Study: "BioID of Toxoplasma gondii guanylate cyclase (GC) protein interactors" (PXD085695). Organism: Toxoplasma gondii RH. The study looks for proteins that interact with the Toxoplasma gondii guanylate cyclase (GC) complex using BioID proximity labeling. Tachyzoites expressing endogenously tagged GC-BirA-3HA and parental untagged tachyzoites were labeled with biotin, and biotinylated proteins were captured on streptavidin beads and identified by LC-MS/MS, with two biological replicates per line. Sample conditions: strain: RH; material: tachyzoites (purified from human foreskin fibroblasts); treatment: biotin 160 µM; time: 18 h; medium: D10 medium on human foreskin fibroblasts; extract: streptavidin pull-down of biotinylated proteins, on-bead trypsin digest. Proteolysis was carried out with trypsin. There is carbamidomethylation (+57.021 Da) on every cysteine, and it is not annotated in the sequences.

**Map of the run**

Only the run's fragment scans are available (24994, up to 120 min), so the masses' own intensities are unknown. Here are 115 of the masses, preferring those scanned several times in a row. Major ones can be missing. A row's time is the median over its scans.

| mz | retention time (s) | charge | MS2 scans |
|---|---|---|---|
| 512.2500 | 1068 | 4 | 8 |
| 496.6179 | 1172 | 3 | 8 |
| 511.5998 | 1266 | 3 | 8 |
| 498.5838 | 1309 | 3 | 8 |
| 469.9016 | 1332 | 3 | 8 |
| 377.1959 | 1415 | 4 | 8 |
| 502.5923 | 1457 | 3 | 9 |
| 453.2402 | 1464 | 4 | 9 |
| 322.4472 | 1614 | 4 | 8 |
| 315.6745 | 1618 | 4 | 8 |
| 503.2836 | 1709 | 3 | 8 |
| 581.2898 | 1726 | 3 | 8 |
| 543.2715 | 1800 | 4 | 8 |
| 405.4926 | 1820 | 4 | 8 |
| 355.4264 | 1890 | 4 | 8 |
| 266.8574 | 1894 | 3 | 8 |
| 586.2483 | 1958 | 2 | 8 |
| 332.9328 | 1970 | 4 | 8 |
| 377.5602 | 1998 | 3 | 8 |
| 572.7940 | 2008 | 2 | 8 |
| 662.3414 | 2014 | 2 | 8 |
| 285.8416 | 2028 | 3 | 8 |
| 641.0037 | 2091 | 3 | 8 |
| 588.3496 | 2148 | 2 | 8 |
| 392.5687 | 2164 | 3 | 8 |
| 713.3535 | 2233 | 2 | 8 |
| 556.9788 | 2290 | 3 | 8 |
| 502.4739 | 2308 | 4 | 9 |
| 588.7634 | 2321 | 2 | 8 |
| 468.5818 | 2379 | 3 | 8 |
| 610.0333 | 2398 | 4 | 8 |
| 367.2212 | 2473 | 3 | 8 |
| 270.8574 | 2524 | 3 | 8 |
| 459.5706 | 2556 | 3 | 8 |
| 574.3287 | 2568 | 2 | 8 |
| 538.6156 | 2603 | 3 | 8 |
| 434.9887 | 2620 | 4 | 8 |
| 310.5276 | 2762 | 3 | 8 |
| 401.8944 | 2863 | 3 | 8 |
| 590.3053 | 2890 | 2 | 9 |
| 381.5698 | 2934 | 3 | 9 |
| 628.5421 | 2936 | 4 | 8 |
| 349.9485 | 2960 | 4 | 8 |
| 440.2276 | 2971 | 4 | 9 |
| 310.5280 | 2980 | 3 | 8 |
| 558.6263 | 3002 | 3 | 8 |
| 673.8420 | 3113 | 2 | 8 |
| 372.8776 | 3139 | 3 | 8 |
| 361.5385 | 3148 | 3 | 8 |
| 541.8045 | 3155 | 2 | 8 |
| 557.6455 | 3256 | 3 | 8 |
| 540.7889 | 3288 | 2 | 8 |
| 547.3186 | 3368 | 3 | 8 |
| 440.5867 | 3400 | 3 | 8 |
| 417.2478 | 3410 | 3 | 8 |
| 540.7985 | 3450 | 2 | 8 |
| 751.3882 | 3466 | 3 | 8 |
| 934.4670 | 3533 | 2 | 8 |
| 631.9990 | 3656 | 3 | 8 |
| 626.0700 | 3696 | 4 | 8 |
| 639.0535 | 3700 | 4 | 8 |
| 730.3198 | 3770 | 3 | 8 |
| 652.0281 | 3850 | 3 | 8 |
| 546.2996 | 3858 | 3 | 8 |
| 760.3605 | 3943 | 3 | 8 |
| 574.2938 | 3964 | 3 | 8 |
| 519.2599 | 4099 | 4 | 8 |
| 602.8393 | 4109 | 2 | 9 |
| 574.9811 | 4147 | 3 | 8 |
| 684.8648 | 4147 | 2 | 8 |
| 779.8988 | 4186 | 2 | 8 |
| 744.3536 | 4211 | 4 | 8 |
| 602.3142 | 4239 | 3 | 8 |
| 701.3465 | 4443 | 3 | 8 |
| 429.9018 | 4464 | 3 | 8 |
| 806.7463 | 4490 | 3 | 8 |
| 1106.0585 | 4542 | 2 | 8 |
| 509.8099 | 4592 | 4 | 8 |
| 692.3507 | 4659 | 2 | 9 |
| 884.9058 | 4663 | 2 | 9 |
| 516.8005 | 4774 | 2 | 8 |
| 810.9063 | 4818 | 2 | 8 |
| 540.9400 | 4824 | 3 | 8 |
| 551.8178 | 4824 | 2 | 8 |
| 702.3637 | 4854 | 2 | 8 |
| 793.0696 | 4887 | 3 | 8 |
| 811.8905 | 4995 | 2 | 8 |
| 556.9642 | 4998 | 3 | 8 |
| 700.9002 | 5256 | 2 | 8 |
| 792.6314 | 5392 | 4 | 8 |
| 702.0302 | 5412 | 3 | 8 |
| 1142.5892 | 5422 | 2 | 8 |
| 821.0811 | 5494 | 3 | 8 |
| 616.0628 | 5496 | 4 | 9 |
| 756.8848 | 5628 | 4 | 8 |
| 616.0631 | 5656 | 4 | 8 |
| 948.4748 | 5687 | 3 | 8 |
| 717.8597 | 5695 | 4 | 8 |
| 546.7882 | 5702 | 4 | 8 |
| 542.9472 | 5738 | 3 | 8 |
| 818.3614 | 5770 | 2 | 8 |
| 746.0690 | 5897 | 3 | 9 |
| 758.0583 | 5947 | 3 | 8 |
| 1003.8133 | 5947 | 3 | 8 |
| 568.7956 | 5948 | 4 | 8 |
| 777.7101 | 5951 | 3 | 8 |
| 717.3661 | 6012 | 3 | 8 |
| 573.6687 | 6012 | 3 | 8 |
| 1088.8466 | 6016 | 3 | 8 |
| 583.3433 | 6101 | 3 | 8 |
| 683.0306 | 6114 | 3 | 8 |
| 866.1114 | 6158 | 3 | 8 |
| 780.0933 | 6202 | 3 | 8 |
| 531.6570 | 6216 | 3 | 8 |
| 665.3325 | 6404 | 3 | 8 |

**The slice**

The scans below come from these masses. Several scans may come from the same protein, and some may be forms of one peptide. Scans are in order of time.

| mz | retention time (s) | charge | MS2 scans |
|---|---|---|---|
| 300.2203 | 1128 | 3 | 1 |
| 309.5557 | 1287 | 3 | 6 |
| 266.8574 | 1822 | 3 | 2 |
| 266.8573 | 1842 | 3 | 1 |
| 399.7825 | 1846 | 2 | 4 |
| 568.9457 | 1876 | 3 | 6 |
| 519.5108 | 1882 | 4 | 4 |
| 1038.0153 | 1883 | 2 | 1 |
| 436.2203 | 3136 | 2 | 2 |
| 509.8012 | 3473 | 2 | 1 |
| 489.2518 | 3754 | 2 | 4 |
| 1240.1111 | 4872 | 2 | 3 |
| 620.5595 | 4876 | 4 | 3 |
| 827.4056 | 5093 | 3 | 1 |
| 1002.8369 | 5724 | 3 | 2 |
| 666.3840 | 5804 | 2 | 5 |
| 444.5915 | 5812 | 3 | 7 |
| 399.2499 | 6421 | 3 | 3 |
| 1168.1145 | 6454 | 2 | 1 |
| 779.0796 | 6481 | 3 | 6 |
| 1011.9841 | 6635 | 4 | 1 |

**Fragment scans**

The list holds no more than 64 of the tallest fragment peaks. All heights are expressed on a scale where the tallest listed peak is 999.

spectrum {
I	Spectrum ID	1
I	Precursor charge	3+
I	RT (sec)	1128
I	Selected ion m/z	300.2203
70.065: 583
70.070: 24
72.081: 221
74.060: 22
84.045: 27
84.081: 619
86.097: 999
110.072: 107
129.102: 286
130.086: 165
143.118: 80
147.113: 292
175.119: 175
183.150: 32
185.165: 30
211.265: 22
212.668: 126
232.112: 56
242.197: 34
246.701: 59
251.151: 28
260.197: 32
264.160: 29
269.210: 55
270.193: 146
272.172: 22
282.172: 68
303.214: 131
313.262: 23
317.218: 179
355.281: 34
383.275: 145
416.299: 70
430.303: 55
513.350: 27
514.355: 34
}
Candidate: KKLVLGLK (0.95)
Source protein: Acetyl-CoA carboxylase ACC1 (TGRH88_000360, A0A7J6KFZ0)
Fragment matches:
86.097 immonium L/I
84.081 immonium K-NH3
147.113 y1
129.102 b2++
72.081 immonium V
317.218 y3
130.086 y1-NH3
430.303 y4
260.197 y2
74.060 y1++

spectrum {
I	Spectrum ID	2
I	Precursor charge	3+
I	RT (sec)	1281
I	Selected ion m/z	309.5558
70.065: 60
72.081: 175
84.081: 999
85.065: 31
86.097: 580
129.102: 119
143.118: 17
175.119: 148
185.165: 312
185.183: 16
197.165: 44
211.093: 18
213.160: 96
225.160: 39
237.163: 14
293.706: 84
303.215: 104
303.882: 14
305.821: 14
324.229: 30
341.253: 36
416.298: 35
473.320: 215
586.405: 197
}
Candidate: KLVLGLKR (0.99)
Source protein: Acetyl-CoA carboxylase ACC1 (TGRH88_000360, A0A7J6KFZ0)
Fragment matches:
84.081 immonium K-NH3
86.097 immonium L/I
185.165 int(LV-CO)
473.320 y4
586.405 y5
72.081 immonium V
175.119 y1
303.215 y2
213.160 int(LV)
293.706 y5++
225.160 b2-NH3
341.253 b3
416.298 y3
324.229 b3-NH3
303.882 precursor-NH3+++
237.163 y4++

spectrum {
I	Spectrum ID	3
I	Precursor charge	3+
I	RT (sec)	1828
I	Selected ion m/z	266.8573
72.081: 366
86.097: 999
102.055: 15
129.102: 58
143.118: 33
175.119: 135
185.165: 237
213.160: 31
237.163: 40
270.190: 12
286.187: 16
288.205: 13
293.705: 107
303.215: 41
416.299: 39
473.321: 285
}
Relative to scan 2, this peptide measures about 128.10 Da lighter. Shared peaks include that scan's y1, y2, y3, y4, y4++ and y5++. Shifted by that mass: scan 2's b3 to 213.160 (b2 here).
Candidate: LVLGLKR (0.99)
Source protein: Acetyl-CoA carboxylase ACC1 (TGRH88_000360, A0A7J6KFZ0)
Fragment matches:
86.097 immonium L/I
72.081 immonium V
473.321 y4
185.165 a2
175.119 y1
293.705 y5++
303.215 y2
237.163 y4++
416.299 y3
213.160 b2
286.187 y2-NH3

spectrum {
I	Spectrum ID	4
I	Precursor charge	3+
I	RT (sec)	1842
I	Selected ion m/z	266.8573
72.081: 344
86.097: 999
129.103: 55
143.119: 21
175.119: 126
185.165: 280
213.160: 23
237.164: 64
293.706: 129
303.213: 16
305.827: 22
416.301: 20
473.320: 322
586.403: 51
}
The same precursor as scan 3 and at about the same time. Shared peaks include that scan's b2, y1, y2, y3, y4, y4++ and y5++.
Candidate: LVLGLKR (0.99)
Source protein: Acetyl-CoA carboxylase ACC1 (TGRH88_000360, A0A7J6KFZ0)
Fragment matches:
86.097 immonium L/I
72.081 immonium V
473.320 y4
185.165 a2
293.706 y5++
175.119 y1
237.164 y4++
586.403 y5
213.160 b2
416.301 y3
303.213 y2

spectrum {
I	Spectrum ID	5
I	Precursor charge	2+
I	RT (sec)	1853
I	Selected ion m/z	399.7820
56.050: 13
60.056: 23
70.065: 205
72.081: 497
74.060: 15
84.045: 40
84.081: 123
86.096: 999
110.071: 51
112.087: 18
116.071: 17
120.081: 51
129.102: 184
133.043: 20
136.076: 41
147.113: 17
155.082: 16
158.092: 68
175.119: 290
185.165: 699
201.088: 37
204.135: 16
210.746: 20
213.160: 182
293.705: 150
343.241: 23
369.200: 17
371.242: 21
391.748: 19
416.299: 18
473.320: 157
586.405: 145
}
The same neutral mass as scan 3, at another charge and at about the same time. The peaks in common include that scan's b2, y1, y3, y4 and y5++.
Candidate: LVLGLKR (0.98)
Source protein: Acetyl-CoA carboxylase ACC1 (TGRH88_000360, A0A7J6KFZ0)
Fragment matches:
86.096 immonium L/I
185.165 a2
72.081 immonium V
175.119 y1
213.160 b2
473.320 y4
293.705 y5++
586.405 y5
84.081 immonium K-NH3
158.092 y1-NH3
343.241 y6++
112.087 immonium R-NH3
416.299 y3

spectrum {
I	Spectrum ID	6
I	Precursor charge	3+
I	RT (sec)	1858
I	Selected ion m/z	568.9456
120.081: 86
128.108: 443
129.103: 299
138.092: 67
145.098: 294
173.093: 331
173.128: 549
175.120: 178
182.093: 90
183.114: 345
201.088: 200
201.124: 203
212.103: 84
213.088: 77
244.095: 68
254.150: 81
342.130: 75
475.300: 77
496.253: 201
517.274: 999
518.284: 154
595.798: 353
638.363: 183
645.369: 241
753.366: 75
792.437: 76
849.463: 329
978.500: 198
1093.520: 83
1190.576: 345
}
Candidate: VTAENPDEGFKPTSGR (0.99)
Source protein: Acetyl-CoA carboxylase ACC1 (TGRH88_000360, A0A7J6KFZ0)
Fragment matches:
517.274 y5
173.128 a2
595.798 y11++
183.114 b2-H2O
1190.576 y11
173.093 int(TA)
849.463 y8
145.098 int(TA-CO)
645.369 y6
201.124 b2
201.088 int(AE)
978.500 y9
175.120 y1
120.081 immonium F
212.103 int(NP)
1093.520 y10
254.150 b3-H2O
213.088 int(PD)
792.437 y7
342.130 int(PDE)
244.095 int(EN)

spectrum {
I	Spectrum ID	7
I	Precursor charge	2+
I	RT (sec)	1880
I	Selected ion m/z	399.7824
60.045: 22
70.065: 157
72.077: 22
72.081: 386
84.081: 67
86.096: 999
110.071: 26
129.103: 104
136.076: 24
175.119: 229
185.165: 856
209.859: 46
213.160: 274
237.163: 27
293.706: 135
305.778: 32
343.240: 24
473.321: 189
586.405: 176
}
The same neutral mass as scan 3, in a different charge state. Recurring here: that scan's b2, y1, y4, y4++ and y5++.
Candidate: LVLGLKR (0.95)
Source protein: Acetyl-CoA carboxylase ACC1 (TGRH88_000360, A0A7J6KFZ0)
Fragment matches:
86.096 immonium L/I
185.165 a2
72.081 immonium V
213.160 b2
175.119 y1
473.321 y4
586.405 y5
293.706 y5++
84.081 immonium K-NH3
237.163 y4++
343.240 y6++

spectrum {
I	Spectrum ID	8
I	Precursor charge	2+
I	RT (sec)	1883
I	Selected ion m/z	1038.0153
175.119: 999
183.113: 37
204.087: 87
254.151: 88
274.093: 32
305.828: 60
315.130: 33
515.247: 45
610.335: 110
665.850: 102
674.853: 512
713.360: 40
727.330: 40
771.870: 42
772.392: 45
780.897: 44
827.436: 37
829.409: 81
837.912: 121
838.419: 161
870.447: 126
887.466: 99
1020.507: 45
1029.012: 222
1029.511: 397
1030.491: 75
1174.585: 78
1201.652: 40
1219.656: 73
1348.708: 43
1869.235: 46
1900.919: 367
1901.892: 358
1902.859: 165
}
Compared with scan 6, this peptide measures about 370.20 Da heavier. Recurring here: scan 6's y1. Moved by the same mass, divided by the ion's charge: that scan's y5 to 887.466 (y8 here), y8 to 1219.656 (y11 here), y9 to 1348.708 (y12 here), y11++ to 780.897 (y14++ here).
Candidate: VTAENPDEGFKPTSGRVDR (0.90)
Source protein: Acetyl-CoA carboxylase ACC1 (TGRH88_000360, A0A7J6KFZ0)
Fragment matches:
175.119 y1
674.853 y12++
1029.511 precursor-NH3++
1900.919 b18
1029.012 precursor-H2O++
838.419 y15++ 13C
870.447 y8-NH3
837.912 y15++
610.335 y11++
665.850 y12-H2O++
887.466 y8
254.151 b3-H2O
829.409 y15-NH3++
1219.656 y11
772.392 y7-H2O
515.247 b5
780.897 y14++
1348.708 y12
727.330 b7
1201.652 y11-H2O
183.113 b2-H2O
315.130 int(AEN)

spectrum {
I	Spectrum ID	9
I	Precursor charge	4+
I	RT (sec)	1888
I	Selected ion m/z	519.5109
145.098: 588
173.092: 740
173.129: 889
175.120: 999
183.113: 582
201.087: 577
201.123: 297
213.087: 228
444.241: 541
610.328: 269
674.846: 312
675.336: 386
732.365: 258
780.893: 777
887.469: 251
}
Same neutral mass as scan 8, at another charge and at about the same time. The peaks in common include that scan's y1, y8, y11++, y12++ and y14++.
Candidate: VTAENPDEGFKPTSGRVDR (0.90)
Source protein: Acetyl-CoA carboxylase ACC1 (TGRH88_000360, A0A7J6KFZ0)
Fragment matches:
175.120 y1
173.129 a2
780.893 y14++
173.092 int(TA)
145.098 int(TA-CO)
183.113 b2-H2O
201.087 int(AE)
444.241 y8++
674.846 y12++
201.123 b2
610.328 y11++
732.365 y13++
887.469 y8
213.087 int(PD)

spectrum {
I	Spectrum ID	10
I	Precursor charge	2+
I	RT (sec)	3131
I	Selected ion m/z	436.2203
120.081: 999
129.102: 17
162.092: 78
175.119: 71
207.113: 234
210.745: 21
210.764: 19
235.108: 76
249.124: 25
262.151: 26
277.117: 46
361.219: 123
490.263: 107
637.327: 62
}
Candidate: FSFEVSR (0.99)
Source protein: Acetyl-CoA carboxylase ACC1 (TGRH88_000360, A0A7J6KFZ0)
Fragment matches:
120.081 immonium F
207.113 a2
361.219 y3
490.263 y4
235.108 b2
175.119 y1
637.327 y5
277.117 int(FE)
262.151 y2
249.124 int(FE-CO)

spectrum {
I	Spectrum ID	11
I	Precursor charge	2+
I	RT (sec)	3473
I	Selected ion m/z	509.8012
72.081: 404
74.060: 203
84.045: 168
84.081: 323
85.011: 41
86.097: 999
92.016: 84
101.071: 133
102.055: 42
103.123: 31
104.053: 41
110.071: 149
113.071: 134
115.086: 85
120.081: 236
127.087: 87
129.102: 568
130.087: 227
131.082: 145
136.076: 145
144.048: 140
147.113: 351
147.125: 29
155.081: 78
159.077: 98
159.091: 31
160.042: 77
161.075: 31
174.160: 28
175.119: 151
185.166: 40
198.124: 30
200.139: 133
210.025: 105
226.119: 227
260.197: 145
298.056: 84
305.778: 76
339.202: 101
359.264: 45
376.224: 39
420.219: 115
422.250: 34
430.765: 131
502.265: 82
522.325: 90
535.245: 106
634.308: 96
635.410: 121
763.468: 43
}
Candidate: TGPQLYVLK (0.99)
Source protein: Acetyl-CoA carboxylase ACC1 (TGRH88_000360, A0A7J6KFZ0)
Fragment matches:
86.097 immonium L/I
129.102 y1-H2O
72.081 immonium V
147.113 y1
84.081 immonium K-NH3
226.119 int(PQ)
130.087 y1-NH3
74.060 a1
84.045 immonium Q-NH3
131.082 a2
260.197 y2
136.076 immonium Y
101.071 immonium Q
430.765 y7++
635.410 y5
339.202 int(PQL)
159.077 b2
522.325 y4
127.087 int(GP-CO)
502.265 int(PQLY)
155.081 int(GP)
359.264 y3
763.468 y6
376.224 int(LYV)
422.250 y7-NH3++
198.124 int(PQ-CO)

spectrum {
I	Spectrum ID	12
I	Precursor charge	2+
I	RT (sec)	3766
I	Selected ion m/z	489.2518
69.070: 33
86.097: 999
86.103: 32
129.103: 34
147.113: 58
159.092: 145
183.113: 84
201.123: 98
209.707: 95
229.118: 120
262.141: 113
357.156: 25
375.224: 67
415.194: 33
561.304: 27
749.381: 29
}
Candidate: IDTSWLDK (0.99)
Source protein: Acetyl-CoA carboxylase ACC1 (TGRH88_000360, A0A7J6KFZ0)
Fragment matches:
86.097 immonium L/I
159.092 immonium W
229.118 b2
262.141 y2
201.123 a2
375.224 y3
147.113 y1
129.103 y1-H2O
749.381 y6
561.304 y4

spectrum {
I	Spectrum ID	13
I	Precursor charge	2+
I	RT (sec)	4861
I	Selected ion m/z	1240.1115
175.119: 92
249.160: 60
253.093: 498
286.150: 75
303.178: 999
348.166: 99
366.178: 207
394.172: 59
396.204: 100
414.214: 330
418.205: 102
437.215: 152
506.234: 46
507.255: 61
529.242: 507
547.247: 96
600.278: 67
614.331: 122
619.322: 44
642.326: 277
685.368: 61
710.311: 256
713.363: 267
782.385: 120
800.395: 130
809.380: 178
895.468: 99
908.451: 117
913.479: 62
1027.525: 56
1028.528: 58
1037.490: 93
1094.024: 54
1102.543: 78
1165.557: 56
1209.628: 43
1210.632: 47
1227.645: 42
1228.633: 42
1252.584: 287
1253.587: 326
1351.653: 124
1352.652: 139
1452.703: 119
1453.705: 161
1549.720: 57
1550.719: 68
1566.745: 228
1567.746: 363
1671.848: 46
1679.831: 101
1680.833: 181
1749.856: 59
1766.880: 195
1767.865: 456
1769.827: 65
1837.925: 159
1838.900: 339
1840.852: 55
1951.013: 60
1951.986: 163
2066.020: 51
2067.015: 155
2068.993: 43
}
Candidate: YIHDLASLNTVSQEVVYEDQR (0.99)
Source protein: Acetyl-CoA carboxylase ACC1 (TGRH88_000360, A0A7J6KFZ0)
Fragment matches:
303.178 y2
529.242 b4
253.093 int(HD)
1567.746 y13 13C
414.214 b3
1253.587 y10 13C
1252.584 y10
642.326 b5
713.363 b6
710.311 y5
1566.745 y13
366.178 int(IHD)
1680.833 y14 13C
809.380 y6
1453.705 y12 13C
437.215 int(HDLA)
1352.652 y11 13C
800.395 b7
1351.653 y11
614.331 a5
782.385 b7-H2O
1452.703 y12
908.451 y7
418.205 y3
1679.831 y14
396.204 b3-H2O
895.468 b8-H2O
547.247 y4
1037.490 y8
175.119 y1
286.150 y2-NH3
1550.719 y13-NH3 13C
913.479 b8
685.368 a6
249.160 a2
1028.528 b9 13C
1549.720 y13-NH3
1027.525 b9
1165.557 y9
2066.020 y18
1210.632 b11-H2O 13C
1209.628 b11-H2O
1227.645 b11

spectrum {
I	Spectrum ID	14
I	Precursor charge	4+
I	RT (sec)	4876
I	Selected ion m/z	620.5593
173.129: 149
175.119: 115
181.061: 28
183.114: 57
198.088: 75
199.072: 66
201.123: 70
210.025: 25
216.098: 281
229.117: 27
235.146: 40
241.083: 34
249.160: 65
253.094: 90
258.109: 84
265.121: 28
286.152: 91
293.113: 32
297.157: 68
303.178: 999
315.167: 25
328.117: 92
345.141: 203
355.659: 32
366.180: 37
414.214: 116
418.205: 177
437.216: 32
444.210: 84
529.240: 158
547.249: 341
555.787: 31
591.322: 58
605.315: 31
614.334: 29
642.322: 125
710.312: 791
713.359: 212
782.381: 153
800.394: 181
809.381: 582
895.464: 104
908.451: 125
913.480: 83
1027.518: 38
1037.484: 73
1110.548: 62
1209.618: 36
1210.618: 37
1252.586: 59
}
The same neutral mass as scan 13, in a different charge state and at about the same time. The peaks in common include that scan's y2, y3, y4, y5, y6, y7, y8 and y10.
Candidate: YIHDLASLNTVSQEVVYEDQR (0.99)
Source protein: Acetyl-CoA carboxylase ACC1 (TGRH88_000360, A0A7J6KFZ0)
Fragment matches:
303.178 y2
710.312 y5
809.381 y6
547.249 y4
216.098 int(NT)
713.359 b6
345.141 int(SQE)
800.394 b7
418.205 y3
529.240 b4
782.381 b7-H2O
173.129 int(SL-CO)
908.451 y7
642.322 b5
414.214 b3
175.119 y1
895.464 b8-H2O
286.152 y2-NH3
253.094 int(HD)
258.109 int(QE)
444.210 int(VSQE)
913.480 b8
198.088 int(NT-H2O)
1037.484 y8
201.123 int(SL)
297.157 int(SLN-H2O)
249.160 a2
1110.548 b10-H2O
1252.586 y10
183.114 int(SL-H2O)
1027.518 b9
366.180 int(IHD)
1210.618 b11-NH3
1209.618 b11-H2O
437.216 int(HDLA)
293.113 int(YE)
355.659 y5++
555.787 b10-H2O++
605.315 b11-H2O++
614.334 a5
265.121 b4++
229.117 int(DL)
315.167 int(SLN)

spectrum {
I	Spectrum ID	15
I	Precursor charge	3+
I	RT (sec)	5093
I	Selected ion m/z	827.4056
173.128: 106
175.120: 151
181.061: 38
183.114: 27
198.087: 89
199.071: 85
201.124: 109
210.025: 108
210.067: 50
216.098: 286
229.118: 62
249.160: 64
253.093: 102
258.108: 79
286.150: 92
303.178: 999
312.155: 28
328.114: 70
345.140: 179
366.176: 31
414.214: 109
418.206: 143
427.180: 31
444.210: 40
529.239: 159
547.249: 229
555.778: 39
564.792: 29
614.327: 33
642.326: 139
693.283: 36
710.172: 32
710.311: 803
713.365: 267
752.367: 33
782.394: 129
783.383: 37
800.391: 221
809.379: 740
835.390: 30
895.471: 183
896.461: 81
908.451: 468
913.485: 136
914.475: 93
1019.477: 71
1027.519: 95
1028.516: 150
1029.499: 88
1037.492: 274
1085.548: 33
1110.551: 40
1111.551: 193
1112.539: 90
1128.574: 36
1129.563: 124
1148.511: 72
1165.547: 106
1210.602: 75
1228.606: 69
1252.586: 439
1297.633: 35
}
Relative to scan 13, this peptide measures about 0.99 Da heavier. Shared peaks include scan 13's y3, y4, y5, y6, y7, y8, y9 and y10. Shifted by that mass: that scan's b9 to 1028.516.
Candidate: YIHDLASLN(+0.98)TVSQEVVYEDQR (0.75)
Source protein: Acetyl-CoA carboxylase ACC1 (TGRH88_000360, A0A7J6KFZ0), if the peptide is right
Fragment matches:
303.178 y2
710.311 y5
809.379 y6
908.451 y7
1252.586 y10
216.098 int(SQ)
1037.492 y8
713.365 b6
547.249 y4
800.391 b7
1111.551 b10-H2O
895.471 b8-H2O
345.140 int(SQE)
529.239 b4
175.120 y1
1028.516 b9
418.206 y3
642.326 b5
913.485 b8
782.394 b7-H2O
1129.563 b10
414.214 b3
201.124 int(SL)
173.128 int(SL-CO)
1165.547 y9
253.093 int(HD)
286.150 y2-NH3
1112.539 b10-NH3
198.087 int(SQ-H2O)
258.108 int(QE)
1210.602 b11-H2O
1148.511 y9-NH3
1019.477 y8-H2O
249.160 a2
229.118 int(DL)
444.210 int(VSQE)
693.283 y5-NH3
1297.633 b12-H2O
614.327 a5
366.176 int(IHD)
183.114 int(SL-H2O)

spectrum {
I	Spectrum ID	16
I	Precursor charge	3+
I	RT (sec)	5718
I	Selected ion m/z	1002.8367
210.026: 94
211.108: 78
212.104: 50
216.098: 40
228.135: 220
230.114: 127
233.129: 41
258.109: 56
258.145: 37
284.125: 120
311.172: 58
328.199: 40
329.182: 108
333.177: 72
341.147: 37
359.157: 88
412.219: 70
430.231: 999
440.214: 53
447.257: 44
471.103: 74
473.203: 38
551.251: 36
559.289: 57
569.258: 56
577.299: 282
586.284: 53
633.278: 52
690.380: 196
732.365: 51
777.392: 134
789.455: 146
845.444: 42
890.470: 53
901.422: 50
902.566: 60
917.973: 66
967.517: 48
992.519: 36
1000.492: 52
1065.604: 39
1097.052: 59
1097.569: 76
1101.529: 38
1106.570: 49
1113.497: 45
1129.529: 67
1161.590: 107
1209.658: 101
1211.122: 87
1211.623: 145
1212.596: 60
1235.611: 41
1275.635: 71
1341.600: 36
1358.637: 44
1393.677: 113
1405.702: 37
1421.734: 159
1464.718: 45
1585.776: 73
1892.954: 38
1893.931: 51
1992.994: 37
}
Candidate: LNTQEVECVVREQPDGSYIVLFPGEK (0.99)
Source protein: Acetyl-CoA carboxylase ACC1 (TGRH88_000360, A0A7J6KFZ0)
Fragment matches:
430.231 y4
577.299 y5
228.135 b2
690.380 y6
1421.734 y13
789.455 y7
1211.623 y21++ 13C
230.114 int(TQ)
284.125 int(PGE)
329.182 b3
1161.590 y20++
1209.658 y11
359.157 int(TQE)
1211.122 y21++
211.108 b2-NH3
1585.776 b13
333.177 y3
1275.635 y22++
412.219 y4-H2O
917.973 y16++
1097.052 y19++
311.172 b3-H2O
559.289 y5-H2O
569.258 b5-NH3
258.109 int(QE)
586.284 b5
440.214 b4-NH3
212.104 int(TQ-H2O)
967.517 y17++
216.098 int(NT)
1065.604 y9
473.203 int(NTQE)
341.147 int(QPD)
258.145 y2-H2O

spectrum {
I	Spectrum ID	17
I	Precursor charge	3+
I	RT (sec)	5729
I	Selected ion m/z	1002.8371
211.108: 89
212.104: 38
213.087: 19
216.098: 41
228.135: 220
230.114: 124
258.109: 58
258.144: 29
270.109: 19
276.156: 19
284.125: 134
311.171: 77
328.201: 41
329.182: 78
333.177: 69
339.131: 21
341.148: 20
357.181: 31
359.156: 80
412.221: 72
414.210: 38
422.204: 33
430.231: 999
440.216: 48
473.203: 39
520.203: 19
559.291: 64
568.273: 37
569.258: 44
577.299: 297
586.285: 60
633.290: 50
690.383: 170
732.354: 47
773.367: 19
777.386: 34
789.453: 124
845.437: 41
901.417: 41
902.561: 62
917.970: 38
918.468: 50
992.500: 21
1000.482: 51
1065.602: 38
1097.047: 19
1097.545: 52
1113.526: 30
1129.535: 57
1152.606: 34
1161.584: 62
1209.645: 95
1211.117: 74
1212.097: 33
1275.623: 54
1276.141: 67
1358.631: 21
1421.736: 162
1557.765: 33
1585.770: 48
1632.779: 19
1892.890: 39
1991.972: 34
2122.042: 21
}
Same precursor as scan 16 and at about the same time. Shared peaks include that scan's y9, y11, y13, y16++, y19++, y20++, y21++ and y22++.
Candidate: LNTQEVECVVREQPDGSYIVLFPGEK (0.99)
Source protein: Acetyl-CoA carboxylase ACC1 (TGRH88_000360, A0A7J6KFZ0)
Fragment matches:
430.231 y4
577.299 y5
228.135 b2
690.383 y6
1421.736 y13
284.125 int(PGE)
230.114 int(TQ)
789.453 y7
1209.645 y11
211.108 b2-NH3
359.156 int(TQE)
329.182 b3
311.171 b3-H2O
1211.117 y21++
412.221 y4-H2O
333.177 y3
559.291 y5-H2O
1161.584 y20++
586.285 b5
258.109 int(QE)
1275.623 y22++
633.290 int(PDGSYI)
918.468 y16++ 13C
1585.770 b13
440.216 b4-NH3
569.258 b5-NH3
216.098 int(NT)
473.203 int(NTQE)
917.970 y16++
1065.602 y9
212.104 int(TQ-H2O)
414.210 int(REQ)
568.273 b5-H2O
1557.765 a13
357.181 int(QEV)
258.144 y2-H2O
341.148 int(QPD)
1097.047 y19++
520.203 int(PDGSY)
213.087 int(PD)
270.109 int(PDG)
276.156 y2

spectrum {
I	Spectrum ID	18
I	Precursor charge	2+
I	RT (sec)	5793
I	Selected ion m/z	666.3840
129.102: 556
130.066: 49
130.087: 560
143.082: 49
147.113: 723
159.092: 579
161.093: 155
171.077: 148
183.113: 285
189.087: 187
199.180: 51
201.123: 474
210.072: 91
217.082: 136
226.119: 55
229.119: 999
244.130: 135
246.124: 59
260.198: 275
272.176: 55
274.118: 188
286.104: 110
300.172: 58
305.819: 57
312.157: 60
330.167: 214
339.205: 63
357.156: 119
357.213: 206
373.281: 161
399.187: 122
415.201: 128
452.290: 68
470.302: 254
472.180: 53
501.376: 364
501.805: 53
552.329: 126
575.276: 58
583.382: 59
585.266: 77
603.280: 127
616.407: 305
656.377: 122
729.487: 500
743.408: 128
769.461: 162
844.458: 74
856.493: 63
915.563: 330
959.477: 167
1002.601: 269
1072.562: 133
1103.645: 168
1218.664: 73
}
Relative to scan 12, the neutral mass is about 354.26 Da heavier. Shared peaks include scan 12's b2 and y1. Shifted by that mass: scan 12's y2 to 616.407 (y5 here), y3 to 729.487 (y6 here), y4 to 915.563 (y7 here), y6 to 1103.645 (y9 here).
Candidate: IDTSWLDKLIK (0.99)
Source protein: Acetyl-CoA carboxylase ACC1 (TGRH88_000360, A0A7J6KFZ0)
Fragment matches:
229.119 b2
147.113 y1
159.092 immonium W
130.087 y1-NH3
129.102 y1-H2O
729.487 y6
201.123 a2
501.376 y4
915.563 y7
616.407 y5
260.198 y2
1002.601 y8
330.167 b3
357.213 int(LDK)
274.118 int(SW)
189.087 int(TS)
1103.645 y9
959.477 b8
373.281 y3
161.093 int(TS-CO)
171.077 int(TS-H2O)
217.082 int(DT)
244.130 int(DK)
1072.562 b9
415.201 int(WLD)
603.280 b5
552.329 y9++
399.187 b4-H2O
585.266 b5-H2O
1218.664 y10
312.157 b3-H2O
246.124 int(SW-CO)
300.172 int(WL)
272.176 int(WL-CO)
501.805 y8++

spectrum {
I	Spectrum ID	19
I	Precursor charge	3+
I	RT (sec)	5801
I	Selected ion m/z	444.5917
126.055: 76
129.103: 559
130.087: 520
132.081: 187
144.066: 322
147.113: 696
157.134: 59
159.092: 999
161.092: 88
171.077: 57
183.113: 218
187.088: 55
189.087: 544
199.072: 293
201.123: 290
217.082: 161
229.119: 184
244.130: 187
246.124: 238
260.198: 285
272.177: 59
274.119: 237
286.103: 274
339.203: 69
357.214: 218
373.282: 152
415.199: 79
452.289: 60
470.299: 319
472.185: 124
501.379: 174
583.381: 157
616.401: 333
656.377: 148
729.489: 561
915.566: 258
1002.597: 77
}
Same neutral mass as scan 18, in a different charge state and at about the same time. Shared peaks include that scan's y1, y2, y3, y4, y5, y6, y7 and y8.
Candidate: IDTSWLDKLIK (0.99)
Source protein: Acetyl-CoA carboxylase ACC1 (TGRH88_000360, A0A7J6KFZ0)
Fragment matches:
159.092 immonium W
147.113 y1
729.489 y6
129.103 y1-H2O
189.087 int(TS)
130.087 y1-NH3
616.401 y5
470.299 int(LDKL)
199.072 int(DT-H2O)
201.123 a2
260.198 y2
915.566 y7
246.124 int(SW-CO)
274.119 int(SW)
357.214 int(LDK)
244.130 int(DK)
229.119 b2
501.379 y4
217.082 int(DT)
373.282 y3
161.092 int(TS-CO)
415.199 int(WLD)
1002.597 y8
171.077 int(TS-H2O)

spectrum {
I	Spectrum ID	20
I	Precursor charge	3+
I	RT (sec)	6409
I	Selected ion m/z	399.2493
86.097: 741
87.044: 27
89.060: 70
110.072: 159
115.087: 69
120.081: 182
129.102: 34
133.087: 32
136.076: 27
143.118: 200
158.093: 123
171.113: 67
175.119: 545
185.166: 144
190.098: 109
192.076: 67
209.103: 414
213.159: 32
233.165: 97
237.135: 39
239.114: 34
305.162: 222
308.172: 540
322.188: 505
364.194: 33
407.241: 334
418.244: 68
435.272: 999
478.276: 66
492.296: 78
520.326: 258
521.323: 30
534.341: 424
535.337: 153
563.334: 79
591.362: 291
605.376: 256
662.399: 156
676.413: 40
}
Candidate: AHVVLAAVLFR (0.99)
Source protein: Acetyl-CoA carboxylase ACC1 (TGRH88_000360, A0A7J6KFZ0)
Fragment matches:
435.272 y3
86.097 immonium L/I
175.119 y1
308.172 b3
322.188 y2
534.341 y4
209.103 b2
407.241 b4
591.362 b6
520.326 b5
605.376 y5
305.162 y2-NH3
143.118 int(AV-CO)
120.081 immonium F
110.072 immonium H
662.399 b7
185.166 int(VL-CO)
158.093 y1-NH3
418.244 y3-NH3
171.113 int(AV)
676.413 y6
237.135 int(HV)
213.159 int(VL)

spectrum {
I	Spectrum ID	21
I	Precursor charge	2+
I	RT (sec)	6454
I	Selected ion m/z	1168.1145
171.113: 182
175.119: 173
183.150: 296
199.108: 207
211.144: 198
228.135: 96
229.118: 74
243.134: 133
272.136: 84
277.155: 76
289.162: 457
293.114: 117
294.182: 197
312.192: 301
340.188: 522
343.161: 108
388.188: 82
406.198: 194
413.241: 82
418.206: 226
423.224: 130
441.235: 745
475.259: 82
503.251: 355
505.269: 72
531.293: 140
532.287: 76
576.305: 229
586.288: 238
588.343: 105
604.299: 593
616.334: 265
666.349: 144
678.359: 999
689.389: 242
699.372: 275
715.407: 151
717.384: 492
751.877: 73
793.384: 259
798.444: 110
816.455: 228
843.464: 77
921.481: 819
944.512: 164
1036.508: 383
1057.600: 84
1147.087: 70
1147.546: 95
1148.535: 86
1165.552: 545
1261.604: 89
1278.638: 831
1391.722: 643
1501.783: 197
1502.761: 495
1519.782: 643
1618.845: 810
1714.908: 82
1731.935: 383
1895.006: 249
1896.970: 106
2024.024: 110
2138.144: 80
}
Candidate: TPIEYLVQLLEDKDFIENR (0.99)
Source protein: Acetyl-CoA carboxylase ACC1 (TGRH88_000360, A0A7J6KFZ0)
Fragment matches:
678.359 y5
1278.638 y10
921.481 y7
1618.845 y13
441.235 b4
1519.782 y12
1391.722 y11
604.299 b5
1165.552 y9
340.188 int(PIE)
1502.761 y12-NH3
717.384 b6
289.162 y2
1731.935 y14
1036.508 y8
503.251 int(PIEY)
312.192 b3
183.150 int(PI-CO)
699.372 b6-H2O
616.334 int(PIEYL)
793.384 y6
1895.006 y15
689.389 a6
586.288 b5-H2O
576.305 a5
816.455 b7
418.206 y3
199.108 b2
211.144 int(PI)
294.182 b3-H2O
406.198 int(IEY)
171.113 a2
175.119 y1
944.512 b8
715.407 int(PIEYLV)
531.293 y4
243.134 int(IE)
423.224 b4-H2O
293.114 int(EY)
798.444 b7-H2O
2024.024 y16
228.135 int(VQ)
1147.546 y9-H2O
1261.604 y10-NH3
1148.535 y9-NH3
272.136 y2-NH3
1057.600 b9
388.188 int(IEY-H2O)
1714.908 y14-NH3
413.241 a4
277.155 int(YL)
751.877 y12-NH3++
505.269 int(EYLV)

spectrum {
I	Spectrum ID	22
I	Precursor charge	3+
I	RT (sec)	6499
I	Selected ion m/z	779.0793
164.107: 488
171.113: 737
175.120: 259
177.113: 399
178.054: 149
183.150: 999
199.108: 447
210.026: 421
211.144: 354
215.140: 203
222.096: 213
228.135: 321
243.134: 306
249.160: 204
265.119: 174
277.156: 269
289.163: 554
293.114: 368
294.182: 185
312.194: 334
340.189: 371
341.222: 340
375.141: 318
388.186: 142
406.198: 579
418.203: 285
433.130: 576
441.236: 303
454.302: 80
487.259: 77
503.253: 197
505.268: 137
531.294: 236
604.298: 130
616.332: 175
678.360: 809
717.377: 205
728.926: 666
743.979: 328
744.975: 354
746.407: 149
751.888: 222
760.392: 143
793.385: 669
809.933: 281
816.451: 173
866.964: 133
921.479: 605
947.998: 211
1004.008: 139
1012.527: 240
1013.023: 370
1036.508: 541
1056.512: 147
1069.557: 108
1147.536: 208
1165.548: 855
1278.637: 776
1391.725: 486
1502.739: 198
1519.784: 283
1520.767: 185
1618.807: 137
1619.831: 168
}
The same neutral mass as scan 21, in a different charge state. The peaks in common include scan 21's y5, y6, y7, y8, y9, y10, y11 and y12.
Candidate: TPIEYLVQLLEDKDFIENR (0.99)
Source protein: Acetyl-CoA carboxylase ACC1 (TGRH88_000360, A0A7J6KFZ0)
Fragment matches:
183.150 int(PI-CO)
1165.548 y9
678.360 y5
1278.637 y10
171.113 a2
793.385 y6
921.479 y7
406.198 int(IEY)
289.163 y2
1036.508 y8
1391.725 y11
199.108 b2
340.189 int(PIE)
1013.023 y16++ 13C
293.114 int(EY)
211.144 int(PI)
341.222 int(LVQ)
312.194 b3
228.135 int(VQ)
243.134 int(IE)
441.236 b4
418.203 y3
1519.784 y12
809.933 y13++
277.156 int(YL)
175.120 y1
1012.527 y16++
531.294 y4
751.888 y12-NH3++
947.998 y15++
1147.536 y9-H2O
717.377 b6
249.160 int(YL-CO)
215.140 int(IE-CO)
1502.739 y12-NH3
503.253 int(PIEY)
294.182 b3-H2O
616.332 int(PIEYL)
265.119 int(EY-CO)
816.451 b7
760.392 y12++
388.186 y6-H2O++
1004.008 y16-NH3++
505.268 int(EYLV)
604.298 b5
454.302 int(LVQL)

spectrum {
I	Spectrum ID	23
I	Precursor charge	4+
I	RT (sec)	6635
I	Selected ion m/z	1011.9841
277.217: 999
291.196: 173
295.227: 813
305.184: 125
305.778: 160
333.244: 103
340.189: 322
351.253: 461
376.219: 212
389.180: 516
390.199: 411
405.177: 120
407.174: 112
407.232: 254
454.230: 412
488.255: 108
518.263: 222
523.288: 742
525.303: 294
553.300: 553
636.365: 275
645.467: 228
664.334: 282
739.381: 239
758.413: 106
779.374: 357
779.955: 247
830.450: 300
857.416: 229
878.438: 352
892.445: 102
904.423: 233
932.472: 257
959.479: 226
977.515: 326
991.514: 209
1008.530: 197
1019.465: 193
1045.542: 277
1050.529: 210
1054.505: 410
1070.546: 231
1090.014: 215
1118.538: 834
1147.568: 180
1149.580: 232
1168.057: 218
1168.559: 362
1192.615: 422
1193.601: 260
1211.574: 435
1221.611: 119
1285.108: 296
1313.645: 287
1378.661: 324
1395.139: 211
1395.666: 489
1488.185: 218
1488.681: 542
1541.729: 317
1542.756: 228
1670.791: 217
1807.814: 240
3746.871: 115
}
Candidate: LEFQPLENVWGYFSVGASGGVHEYADSQFGHIFATGK (0.99)
Source protein: Acetyl-CoA carboxylase ACC1 (TGRH88_000360, A0A7J6KFZ0)
Fragment matches:
1118.538 y22++
523.288 y5
553.300 y10++
1488.681 y28++ 13C
1211.574 y24++
1192.615 y11
454.230 int(PLEN)
390.199 b3
1054.505 y20++
1168.559 y23++ 13C
977.515 y9
1378.661 y13
340.189 int(PLE)
1541.729 y14
830.450 y8
1285.108 y25++
1313.645 b11
636.365 y6
1807.814 y16
739.381 int(PLENVW)
904.423 y16++
1070.546 b9
518.263 b4
1488.185 y28++
1168.057 y23++
1670.791 y15
1090.014 y21++
376.219 y4
1395.139 y27++
305.184 y3
405.177 int(EFQ)
407.174 int(WGY)

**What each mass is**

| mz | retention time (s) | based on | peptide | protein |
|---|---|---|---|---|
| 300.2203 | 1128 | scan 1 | KKLVLGLK | Acetyl-CoA carboxylase ACC1 (A0A7J6KFZ0) |
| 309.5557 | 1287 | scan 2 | KLVLGLKR | Acetyl-CoA carboxylase ACC1 (A0A7J6KFZ0) |
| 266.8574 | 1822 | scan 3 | LVLGLKR | Acetyl-CoA carboxylase ACC1 (A0A7J6KFZ0) |
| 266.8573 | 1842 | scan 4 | LVLGLKR | Acetyl-CoA carboxylase ACC1 (A0A7J6KFZ0) |
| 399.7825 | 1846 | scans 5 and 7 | LVLGLKR | Acetyl-CoA carboxylase ACC1 (A0A7J6KFZ0) |
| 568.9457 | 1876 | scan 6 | VTAENPDEGFKPTSGR | Acetyl-CoA carboxylase ACC1 (A0A7J6KFZ0) |
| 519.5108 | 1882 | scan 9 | VTAENPDEGFKPTSGRVDR | Acetyl-CoA carboxylase ACC1 (A0A7J6KFZ0) |
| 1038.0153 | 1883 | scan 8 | VTAENPDEGFKPTSGRVDR | Acetyl-CoA carboxylase ACC1 (A0A7J6KFZ0) |
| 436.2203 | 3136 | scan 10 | FSFEVSR | Acetyl-CoA carboxylase ACC1 (A0A7J6KFZ0) |
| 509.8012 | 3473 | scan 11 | TGPQLYVLK | Acetyl-CoA carboxylase ACC1 (A0A7J6KFZ0) |
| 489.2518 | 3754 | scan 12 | IDTSWLDK | Acetyl-CoA carboxylase ACC1 (A0A7J6KFZ0) |
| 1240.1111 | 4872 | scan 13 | YIHDLASLNTVSQEVVYEDQR | Acetyl-CoA carboxylase ACC1 (A0A7J6KFZ0) |
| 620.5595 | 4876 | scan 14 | YIHDLASLNTVSQEVVYEDQR | Acetyl-CoA carboxylase ACC1 (A0A7J6KFZ0) |
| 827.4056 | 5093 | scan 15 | YIHDLASLN(+0.98)TVSQEVVYEDQR (uncertain) | Acetyl-CoA carboxylase ACC1 (A0A7J6KFZ0), if the peptide is right |
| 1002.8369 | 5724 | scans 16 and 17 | LNTQEVECVVREQPDGSYIVLFPGEK | Acetyl-CoA carboxylase ACC1 (A0A7J6KFZ0) |
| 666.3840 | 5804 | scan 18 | IDTSWLDKLIK | Acetyl-CoA carboxylase ACC1 (A0A7J6KFZ0) |
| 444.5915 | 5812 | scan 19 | IDTSWLDKLIK | Acetyl-CoA carboxylase ACC1 (A0A7J6KFZ0) |
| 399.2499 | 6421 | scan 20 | AHVVLAAVLFR | Acetyl-CoA carboxylase ACC1 (A0A7J6KFZ0) |
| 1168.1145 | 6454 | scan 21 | TPIEYLVQLLEDKDFIENR | Acetyl-CoA carboxylase ACC1 (A0A7J6KFZ0) |
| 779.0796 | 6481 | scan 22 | TPIEYLVQLLEDKDFIENR | Acetyl-CoA carboxylase ACC1 (A0A7J6KFZ0) |
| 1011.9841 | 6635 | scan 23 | LEFQPLENVWGYFSVGASGGVHEYADSQFGHIFATGK | Acetyl-CoA carboxylase ACC1 (A0A7J6KFZ0) |

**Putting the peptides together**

- Scans 1, 2, 3, 4, 5, 6, 7, 8, 9, 10, 11, 12, 13, 14, 16, 17, 18, 19, 20, 21, 22 and 23: 14 peptides of Acetyl-CoA carboxylase ACC1 (TGRH88_000360, A0A7J6KFZ0). These scans cover residues 713-768, 775-783, 792-821, 834-844 and 866-928 of its 2600 residues. Scan 15 may belong here too.